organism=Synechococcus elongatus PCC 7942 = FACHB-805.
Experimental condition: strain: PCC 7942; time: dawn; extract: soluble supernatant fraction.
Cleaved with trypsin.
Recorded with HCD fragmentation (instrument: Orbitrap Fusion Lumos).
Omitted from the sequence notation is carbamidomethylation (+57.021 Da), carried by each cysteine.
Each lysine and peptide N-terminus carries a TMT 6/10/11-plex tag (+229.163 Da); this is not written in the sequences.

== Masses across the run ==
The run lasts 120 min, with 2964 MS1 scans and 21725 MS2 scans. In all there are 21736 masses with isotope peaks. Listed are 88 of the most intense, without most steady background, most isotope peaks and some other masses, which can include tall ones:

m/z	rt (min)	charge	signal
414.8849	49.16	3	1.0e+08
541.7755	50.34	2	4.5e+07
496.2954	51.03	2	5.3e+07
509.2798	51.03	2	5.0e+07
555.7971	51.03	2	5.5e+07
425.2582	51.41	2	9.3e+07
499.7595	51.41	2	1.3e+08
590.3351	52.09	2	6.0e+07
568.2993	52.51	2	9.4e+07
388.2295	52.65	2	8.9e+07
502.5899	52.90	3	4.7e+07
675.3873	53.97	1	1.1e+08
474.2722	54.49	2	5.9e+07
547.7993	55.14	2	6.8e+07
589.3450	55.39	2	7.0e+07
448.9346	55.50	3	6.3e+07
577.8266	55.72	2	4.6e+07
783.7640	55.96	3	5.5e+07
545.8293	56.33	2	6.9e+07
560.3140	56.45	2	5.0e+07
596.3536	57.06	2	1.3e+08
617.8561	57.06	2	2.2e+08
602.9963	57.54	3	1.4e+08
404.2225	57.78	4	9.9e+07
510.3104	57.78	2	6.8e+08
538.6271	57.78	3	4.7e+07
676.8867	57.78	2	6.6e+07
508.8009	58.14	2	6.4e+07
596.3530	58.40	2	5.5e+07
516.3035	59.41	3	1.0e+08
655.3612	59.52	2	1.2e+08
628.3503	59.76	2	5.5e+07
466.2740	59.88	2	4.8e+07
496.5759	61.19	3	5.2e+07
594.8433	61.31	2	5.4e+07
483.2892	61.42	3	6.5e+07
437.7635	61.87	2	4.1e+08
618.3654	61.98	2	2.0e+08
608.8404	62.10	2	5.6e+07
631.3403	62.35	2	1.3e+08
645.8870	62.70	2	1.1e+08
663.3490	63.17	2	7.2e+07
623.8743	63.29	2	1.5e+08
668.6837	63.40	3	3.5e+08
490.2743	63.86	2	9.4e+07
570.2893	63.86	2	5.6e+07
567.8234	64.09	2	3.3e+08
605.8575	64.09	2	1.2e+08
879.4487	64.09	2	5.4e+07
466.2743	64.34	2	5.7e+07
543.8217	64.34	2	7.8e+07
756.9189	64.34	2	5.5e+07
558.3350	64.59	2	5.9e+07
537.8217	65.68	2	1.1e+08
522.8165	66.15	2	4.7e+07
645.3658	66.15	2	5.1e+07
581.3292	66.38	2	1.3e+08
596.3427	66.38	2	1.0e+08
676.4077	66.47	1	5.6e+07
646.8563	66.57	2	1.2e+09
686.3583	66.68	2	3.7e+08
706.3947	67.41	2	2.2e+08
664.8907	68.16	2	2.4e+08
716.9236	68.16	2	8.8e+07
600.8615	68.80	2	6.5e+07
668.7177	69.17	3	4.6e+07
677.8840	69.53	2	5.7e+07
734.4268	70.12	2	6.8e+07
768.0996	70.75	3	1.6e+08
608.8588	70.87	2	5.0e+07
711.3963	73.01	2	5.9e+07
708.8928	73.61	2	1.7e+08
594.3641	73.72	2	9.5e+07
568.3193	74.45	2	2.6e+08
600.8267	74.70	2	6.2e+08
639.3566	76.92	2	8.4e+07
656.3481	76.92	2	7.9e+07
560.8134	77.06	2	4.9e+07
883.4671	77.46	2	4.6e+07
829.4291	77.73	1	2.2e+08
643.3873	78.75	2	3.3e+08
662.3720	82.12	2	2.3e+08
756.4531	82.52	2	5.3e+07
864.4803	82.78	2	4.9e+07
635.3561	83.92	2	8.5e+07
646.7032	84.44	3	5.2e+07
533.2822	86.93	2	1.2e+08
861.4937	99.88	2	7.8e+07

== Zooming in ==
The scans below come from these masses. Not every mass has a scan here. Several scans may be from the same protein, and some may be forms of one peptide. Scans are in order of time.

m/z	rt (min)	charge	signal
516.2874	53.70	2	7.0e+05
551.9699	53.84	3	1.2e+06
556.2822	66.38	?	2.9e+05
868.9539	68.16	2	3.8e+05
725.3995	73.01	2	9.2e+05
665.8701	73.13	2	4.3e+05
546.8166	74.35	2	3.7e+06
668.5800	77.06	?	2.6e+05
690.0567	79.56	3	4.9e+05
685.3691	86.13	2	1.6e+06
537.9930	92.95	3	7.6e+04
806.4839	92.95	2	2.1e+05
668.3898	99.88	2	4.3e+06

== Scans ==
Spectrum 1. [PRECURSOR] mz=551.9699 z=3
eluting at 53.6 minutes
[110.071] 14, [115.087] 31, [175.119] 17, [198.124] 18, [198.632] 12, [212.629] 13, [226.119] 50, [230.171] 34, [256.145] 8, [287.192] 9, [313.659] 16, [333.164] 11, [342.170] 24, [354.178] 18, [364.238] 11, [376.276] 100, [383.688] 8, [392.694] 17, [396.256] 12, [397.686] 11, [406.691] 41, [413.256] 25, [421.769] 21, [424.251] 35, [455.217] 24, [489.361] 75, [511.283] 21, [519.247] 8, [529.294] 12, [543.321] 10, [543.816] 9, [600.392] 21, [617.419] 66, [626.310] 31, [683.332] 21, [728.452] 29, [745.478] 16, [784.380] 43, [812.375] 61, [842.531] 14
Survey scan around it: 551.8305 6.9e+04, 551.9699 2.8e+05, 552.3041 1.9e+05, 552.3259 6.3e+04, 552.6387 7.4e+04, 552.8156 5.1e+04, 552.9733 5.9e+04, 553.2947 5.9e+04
Fragment assignments:
y1 376.28
y2 489.36
y3 617.42
y4 745.48
y5 842.53
y5^2+ 421.77
b1 287.19
b2 424.25
b2^2+ 212.63
b3 511.28
b3^2+ 256.15
b4 626.31
b4^2+ 313.66
b5 683.33
b5^2+ 342.17
b6 812.38
b6^2+ 406.69
b7^2+ 455.22
b8^2+ 519.25
y3-NH3 600.39
y4-NH3 728.45
y5-NH3^2+ 413.26
b5-H2O^2+ 333.16
b6-H2O^2+ 397.69
a2 396.26
a6 784.38
int PQ-CO 198.12
int PQ 226.12
int PQQ 354.18
imm(H) 110.07
whole tag 230.17
Proposed peptides:
1. GHSN(deam)GEPQQIK (confidence 0.99)
From: Transcriptional regulator, BadM/Rrf2 family (Synpcc7942_1465, Q31N74)

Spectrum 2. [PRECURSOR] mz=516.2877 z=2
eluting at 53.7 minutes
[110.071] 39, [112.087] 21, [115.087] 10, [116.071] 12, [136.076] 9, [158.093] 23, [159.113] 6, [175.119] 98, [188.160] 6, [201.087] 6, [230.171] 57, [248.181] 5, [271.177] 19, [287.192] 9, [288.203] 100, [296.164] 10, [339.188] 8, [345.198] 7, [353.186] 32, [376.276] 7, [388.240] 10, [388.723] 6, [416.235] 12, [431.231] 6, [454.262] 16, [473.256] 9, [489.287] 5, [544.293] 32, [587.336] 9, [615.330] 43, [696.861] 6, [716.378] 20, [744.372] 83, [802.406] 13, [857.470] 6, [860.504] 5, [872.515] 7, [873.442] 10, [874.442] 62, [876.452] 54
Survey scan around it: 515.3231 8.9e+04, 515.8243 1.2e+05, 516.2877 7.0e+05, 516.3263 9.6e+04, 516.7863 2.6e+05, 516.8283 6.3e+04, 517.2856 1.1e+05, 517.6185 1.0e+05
Fragment assignments:
y1 175.12
y2 288.20
b1 287.19
b2 416.24
b3 473.26
b4 544.29
b5 615.33
b6 744.37
y1-NH3 158.09
y2-NH3 271.18
a2 388.24
a5 587.34
a6 716.38
int AE 201.09
imm(R-NH3) 112.09
whole tag 230.17
Proposed peptides:
1. GEGAAEIR (confidence 0.99)
From: N-acetyltransferase-like (Synpcc7942_0913, Q31PS6)

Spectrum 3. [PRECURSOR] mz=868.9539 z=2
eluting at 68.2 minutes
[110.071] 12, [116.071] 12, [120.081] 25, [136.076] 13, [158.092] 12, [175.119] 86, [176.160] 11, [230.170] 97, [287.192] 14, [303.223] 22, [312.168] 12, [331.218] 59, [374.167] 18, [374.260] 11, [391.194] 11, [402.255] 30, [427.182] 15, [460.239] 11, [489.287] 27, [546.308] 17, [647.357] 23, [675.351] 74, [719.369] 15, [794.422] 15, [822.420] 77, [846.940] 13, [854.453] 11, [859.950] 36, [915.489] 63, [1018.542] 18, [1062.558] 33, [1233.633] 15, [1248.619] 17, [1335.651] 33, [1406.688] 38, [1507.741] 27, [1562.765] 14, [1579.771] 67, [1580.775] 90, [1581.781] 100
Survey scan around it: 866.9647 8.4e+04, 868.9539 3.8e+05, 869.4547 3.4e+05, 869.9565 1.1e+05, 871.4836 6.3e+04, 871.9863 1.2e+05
Fragment assignments:
y1 175.12
y3 391.19
y7 719.37
y9 915.49
y10 1062.56
y12 1248.62
y13 1335.65
y14 1406.69
b1 331.22
b2 402.26
b3 489.29
b4 546.31
b5 675.35
b6 822.42
b8 1018.54
b11 1233.63
y1-NH3 158.09
y3-NH3 374.17
a1 303.22
a2 374.26
a5 647.36
a6 794.42
precursor-H2O^2+ 859.95
imm(F) 120.08
whole tag 230.17
Proposed peptides:
1. TASGEFPVSGALSER (confidence 0.99)
From: Transcriptional regulator, LuxR family (Synpcc7942_2264, Q31KX5)

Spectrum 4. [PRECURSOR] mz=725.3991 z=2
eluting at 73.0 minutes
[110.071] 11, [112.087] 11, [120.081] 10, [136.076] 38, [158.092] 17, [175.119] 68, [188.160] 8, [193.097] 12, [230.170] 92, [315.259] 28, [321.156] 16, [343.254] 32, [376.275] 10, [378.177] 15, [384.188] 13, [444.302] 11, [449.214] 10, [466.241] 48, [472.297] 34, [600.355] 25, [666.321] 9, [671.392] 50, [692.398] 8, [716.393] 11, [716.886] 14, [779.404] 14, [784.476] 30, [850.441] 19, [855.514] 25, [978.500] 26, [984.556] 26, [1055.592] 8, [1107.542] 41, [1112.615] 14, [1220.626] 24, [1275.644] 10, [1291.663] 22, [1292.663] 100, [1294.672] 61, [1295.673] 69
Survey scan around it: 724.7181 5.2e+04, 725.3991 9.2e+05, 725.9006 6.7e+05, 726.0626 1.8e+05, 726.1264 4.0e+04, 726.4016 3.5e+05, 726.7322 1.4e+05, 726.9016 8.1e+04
Fragment assignments:
y1 175.12
y4 466.24
y6 666.32
y7 779.40
y8 850.44
y9 978.50
y10 1107.54
b1 343.25
b2 472.30
b3 600.36
b4 671.39
b5 784.48
b6 855.51
b7 984.56
b8 1055.59
b9 1112.62
y1-NH3 158.09
y2-NH3 321.16
y3-NH3 378.18
y4-NH3 449.21
a1 315.26
a2 444.30
precursor-H2O^2+ 716.39
precursor-NH3^2+ 716.89
imm(R-NH3) 112.09
imm(Y) 136.08
whole tag 230.17
Proposed peptides:
1. LEQAIAEAGYR (confidence 0.99)
From: N-acetyltransferase-like (Synpcc7942_0913, Q31PS6)

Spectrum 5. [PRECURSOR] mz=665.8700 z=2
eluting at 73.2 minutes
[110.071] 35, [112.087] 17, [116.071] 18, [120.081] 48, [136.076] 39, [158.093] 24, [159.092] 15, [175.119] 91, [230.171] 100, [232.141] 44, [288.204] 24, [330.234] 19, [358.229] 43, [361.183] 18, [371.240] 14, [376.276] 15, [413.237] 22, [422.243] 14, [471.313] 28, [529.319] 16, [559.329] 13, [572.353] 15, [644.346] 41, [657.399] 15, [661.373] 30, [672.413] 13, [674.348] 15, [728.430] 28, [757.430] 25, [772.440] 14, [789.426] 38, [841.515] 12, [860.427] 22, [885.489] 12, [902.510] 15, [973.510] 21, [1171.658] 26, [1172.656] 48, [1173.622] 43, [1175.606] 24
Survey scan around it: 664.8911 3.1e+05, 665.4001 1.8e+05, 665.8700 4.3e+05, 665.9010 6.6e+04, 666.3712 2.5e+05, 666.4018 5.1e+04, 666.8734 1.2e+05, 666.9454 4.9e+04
Fragment assignments:
y1 175.12
y2 232.14
y3 361.18
y6 674.35
y7 860.43
y8 973.51
b1 358.23
b2 471.31
b3 657.40
b4 728.43
b5 841.52
y1-NH3 158.09
a1 330.23
imm(R-NH3) 112.09
imm(W) 159.09
whole tag 230.17
Proposed peptides:
1. QLWAIEEGR (confidence 0.99)
From: Transcriptional regulator, XRE family (Synpcc7942_1009, Q31PI0)

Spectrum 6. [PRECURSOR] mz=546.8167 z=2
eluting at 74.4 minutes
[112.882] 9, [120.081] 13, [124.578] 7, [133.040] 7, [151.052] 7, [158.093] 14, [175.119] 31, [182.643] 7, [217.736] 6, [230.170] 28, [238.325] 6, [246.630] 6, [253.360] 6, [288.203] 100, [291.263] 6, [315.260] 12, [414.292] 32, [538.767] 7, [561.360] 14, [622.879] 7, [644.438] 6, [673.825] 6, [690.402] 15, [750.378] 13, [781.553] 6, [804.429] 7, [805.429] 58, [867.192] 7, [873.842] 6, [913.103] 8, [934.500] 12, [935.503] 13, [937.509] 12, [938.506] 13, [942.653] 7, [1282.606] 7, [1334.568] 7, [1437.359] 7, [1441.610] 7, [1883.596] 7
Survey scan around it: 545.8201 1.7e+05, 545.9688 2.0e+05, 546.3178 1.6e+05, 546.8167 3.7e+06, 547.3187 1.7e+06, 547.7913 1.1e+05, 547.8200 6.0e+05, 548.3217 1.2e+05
Fragment assignments:
y1 175.12
y2 288.20
y6 750.38
b2 414.29
b3 561.36
b4 690.40
b5 805.43
y1-NH3 158.09
a1 315.26
imm(F) 120.08
whole tag 230.17
Proposed peptides:
1. LAFEDLR (confidence 0.95)
From: Cell envelope-related transcriptional attenuator (Synpcc7942_1360, Q31NH9)

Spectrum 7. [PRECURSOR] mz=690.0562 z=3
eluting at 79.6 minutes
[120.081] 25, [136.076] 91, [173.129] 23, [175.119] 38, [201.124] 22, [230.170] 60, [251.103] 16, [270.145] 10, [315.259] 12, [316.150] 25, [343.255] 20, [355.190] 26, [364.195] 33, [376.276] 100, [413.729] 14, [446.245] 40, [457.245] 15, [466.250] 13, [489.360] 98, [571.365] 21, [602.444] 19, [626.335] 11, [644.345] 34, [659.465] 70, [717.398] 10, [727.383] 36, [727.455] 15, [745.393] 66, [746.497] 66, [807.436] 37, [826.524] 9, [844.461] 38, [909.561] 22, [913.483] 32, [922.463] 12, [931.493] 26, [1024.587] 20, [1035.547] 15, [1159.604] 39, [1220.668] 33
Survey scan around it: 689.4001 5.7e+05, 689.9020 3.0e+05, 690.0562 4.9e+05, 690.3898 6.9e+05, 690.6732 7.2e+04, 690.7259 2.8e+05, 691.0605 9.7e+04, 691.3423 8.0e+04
Fragment assignments:
y1 376.28
y2 489.36
y3 602.44
y4 659.47
y5 746.50
y6 909.56
y7 1024.59
b2 446.25
b4 644.35
b5 745.39
b6 844.46
b7 931.49
b9 1159.60
b4-H2O 626.34
b5-H2O 727.38
b7-H2O 913.48
a5 717.40
int TV-CO 173.13
int TV 201.12
int YS 251.10
int SLD 316.15
imm(Y) 136.08
whole tag 230.17
Proposed peptides:
1. SEPTTVSLDYSGLLK (confidence 0.99)
From: ATP-dependent zinc metalloprotease FtsH (ftsH, Q31PJ1)

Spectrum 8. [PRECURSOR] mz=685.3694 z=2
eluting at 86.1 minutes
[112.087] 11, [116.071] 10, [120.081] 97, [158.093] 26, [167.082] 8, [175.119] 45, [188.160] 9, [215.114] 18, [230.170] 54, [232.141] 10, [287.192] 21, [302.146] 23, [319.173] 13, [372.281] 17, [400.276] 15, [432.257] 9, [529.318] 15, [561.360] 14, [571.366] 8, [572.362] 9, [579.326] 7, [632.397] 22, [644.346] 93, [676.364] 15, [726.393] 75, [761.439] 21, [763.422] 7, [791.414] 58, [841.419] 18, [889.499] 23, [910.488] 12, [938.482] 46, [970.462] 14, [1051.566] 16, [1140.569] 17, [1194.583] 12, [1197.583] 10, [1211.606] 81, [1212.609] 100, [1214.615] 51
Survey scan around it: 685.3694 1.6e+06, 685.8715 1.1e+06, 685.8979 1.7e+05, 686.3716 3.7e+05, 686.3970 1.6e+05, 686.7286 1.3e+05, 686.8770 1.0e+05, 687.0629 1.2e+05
Fragment assignments:
y1 175.12
y2 232.14
y3 319.17
y4 432.26
y5 579.33
y6 726.39
y7 841.42
y8 970.46
b1 287.19
b2 400.28
b3 529.32
b4 644.35
b5 791.41
b6 938.48
b7 1051.57
y1-NH3 158.09
y2-NH3 215.11
y3-NH3 302.15
a2 372.28
a5 763.42
a6 910.49
precursor-H2O^2+ 676.36
imm(R-NH3) 112.09
imm(F) 120.08
whole tag 230.17
Proposed peptides:
1. GIEDFFLSGR (confidence 0.99)
From: Sodium:proline symporter (Synpcc7942_1755, Q31MD4)

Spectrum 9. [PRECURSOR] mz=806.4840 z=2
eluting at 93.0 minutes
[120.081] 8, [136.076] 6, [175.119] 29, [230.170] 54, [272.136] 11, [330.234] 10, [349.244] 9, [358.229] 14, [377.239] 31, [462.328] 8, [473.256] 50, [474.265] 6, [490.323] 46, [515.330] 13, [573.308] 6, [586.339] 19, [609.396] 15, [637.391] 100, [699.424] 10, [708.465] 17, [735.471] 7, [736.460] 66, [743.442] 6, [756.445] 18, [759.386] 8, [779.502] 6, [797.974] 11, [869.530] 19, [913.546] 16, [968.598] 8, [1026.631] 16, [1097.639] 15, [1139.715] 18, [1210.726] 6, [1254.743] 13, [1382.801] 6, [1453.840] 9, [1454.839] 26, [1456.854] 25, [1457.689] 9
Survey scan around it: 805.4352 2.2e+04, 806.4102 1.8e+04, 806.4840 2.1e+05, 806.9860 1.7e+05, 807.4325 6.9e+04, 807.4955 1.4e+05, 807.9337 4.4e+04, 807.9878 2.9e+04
Fragment assignments:
y1 175.12
y4 515.33
y6 743.44
y8 913.55
y9 1026.63
y10 1139.72
y11 1254.74
b1 358.23
b2 473.26
b3 586.34
b4 699.42
b5 756.45
b6 869.53
b7 968.60
b8 1097.64
b9 1210.73
y2-NH3 272.14
a1 330.23
precursor-NH3^2+ 797.97
whole tag 230.17
b2 isotope 474.27
Proposed peptides:
1. QDIIGIVELINR (confidence 0.99)
From: GAF (Synpcc7942_1998, Q31LP1)

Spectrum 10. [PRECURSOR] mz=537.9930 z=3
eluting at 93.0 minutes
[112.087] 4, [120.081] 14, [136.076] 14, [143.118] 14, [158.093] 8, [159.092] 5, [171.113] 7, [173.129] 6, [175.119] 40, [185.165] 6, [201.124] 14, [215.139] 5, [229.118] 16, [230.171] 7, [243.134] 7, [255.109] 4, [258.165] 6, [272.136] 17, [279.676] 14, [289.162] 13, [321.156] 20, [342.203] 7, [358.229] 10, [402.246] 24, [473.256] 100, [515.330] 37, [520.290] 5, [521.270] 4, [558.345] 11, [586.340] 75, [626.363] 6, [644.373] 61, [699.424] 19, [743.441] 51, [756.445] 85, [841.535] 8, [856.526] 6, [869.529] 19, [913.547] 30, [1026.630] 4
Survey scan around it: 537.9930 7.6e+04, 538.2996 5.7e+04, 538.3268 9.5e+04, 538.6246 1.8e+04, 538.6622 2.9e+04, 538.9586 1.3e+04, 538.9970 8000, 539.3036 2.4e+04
The same neutral mass as scan 9, in a different charge state and at about the same time. Recurring here: that scan's b4, b5, b6, y1, y4, y6, y8 and y9.
Fragment assignments:
y1 175.12
y2 289.16
y3 402.25
y4 515.33
y4^2+ 258.17
y5 644.37
y6 743.44
y7 856.53
y8 913.55
y9 1026.63
b1 358.23
b2 473.26
b3 586.34
b4 699.42
b5 756.45
b6 869.53
y1-NH3 158.09
y2-NH3 272.14
y5-H2O 626.36
a3 558.35
a6 841.54
int IG-CO 143.12
int IG 171.11
int DI-CO 201.12
int EL-CO 215.14
int DI 229.12
int EL 243.13
int DII 342.20
imm(R-NH3) 112.09
whole tag 230.17
Proposed peptides:
1. QDIIGIVELINR (confidence 0.99)
From: GAF (Synpcc7942_1998, Q31LP1)

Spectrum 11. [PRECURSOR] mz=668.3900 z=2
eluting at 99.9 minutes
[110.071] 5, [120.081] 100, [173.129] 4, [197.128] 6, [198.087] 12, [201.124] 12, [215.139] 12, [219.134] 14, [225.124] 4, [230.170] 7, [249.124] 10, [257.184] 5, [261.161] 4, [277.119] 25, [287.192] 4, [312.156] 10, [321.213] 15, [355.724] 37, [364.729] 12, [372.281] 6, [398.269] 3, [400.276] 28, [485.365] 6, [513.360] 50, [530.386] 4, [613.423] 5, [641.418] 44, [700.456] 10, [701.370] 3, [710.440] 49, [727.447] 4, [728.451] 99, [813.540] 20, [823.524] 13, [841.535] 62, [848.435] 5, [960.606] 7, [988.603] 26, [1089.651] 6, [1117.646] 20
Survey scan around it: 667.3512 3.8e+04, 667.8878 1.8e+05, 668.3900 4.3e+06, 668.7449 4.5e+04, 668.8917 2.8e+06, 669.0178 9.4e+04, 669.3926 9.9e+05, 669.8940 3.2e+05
Fragment assignments:
y2 219.13
b1 287.19
b2 400.28
b3 513.36
b4 641.42
b5 728.45
b6 841.54
b7 988.60
b8 1117.65
y2-H2O 201.12
b5-H2O 710.44
b6-H2O 823.52
a2 372.28
a3 485.37
a4 613.42
a5 700.46
a6 813.54
a7 960.61
a8 1089.65
int FE-CO 249.12
int LF 261.16
int FE 277.12
imm(F) 120.08
whole tag 230.17
Proposed peptides:
1. GLIQSLFELS (confidence 0.99)
From: Carboxyl-terminal-processing protease (Synpcc7942_2330, Q31KQ9)

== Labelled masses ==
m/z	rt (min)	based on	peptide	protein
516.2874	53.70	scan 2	GEGAAEIR	N-acetyltransferase-like (Q31PS6)
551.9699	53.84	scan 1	GHSN(deam)GEPQQIK	Transcriptional regulator, BadM/Rrf2 family (Q31N74)
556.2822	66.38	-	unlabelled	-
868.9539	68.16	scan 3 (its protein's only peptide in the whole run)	TASGEFPVSGALSER	Transcriptional regulator, LuxR family (Q31KX5) (rests on one peptide)
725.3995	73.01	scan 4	LEQAIAEAGYR	N-acetyltransferase-like (Q31PS6)
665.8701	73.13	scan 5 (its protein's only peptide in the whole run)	QLWAIEEGR	Transcriptional regulator, XRE family (Q31PI0) (rests on one peptide)
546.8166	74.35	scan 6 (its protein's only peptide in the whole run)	LAFEDLR	Cell envelope-related transcriptional attenuator (Q31NH9) (rests on one peptide)
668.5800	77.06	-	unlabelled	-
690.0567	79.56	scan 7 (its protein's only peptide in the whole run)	SEPTTVSLDYSGLLK	ftsH (rests on one peptide)
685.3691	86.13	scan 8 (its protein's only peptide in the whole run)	GIEDFFLSGR	Sodium:proline symporter (Q31MD4) (rests on one peptide)
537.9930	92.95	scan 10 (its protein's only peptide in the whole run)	QDIIGIVELINR	GAF (Q31LP1) (rests on one peptide)
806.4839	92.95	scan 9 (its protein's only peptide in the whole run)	QDIIGIVELINR	GAF (Q31LP1) (rests on one peptide)
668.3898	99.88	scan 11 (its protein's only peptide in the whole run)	GLIQSLFELS	Carboxyl-terminal-processing protease (Q31KQ9) (rests on one peptide)

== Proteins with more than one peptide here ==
- Scans 2 and 4: 2 peptides of N-acetyltransferase-like (Synpcc7942_0913, Q31PS6). These scans cover residues 83-90 and 111-121 of its 164 residues.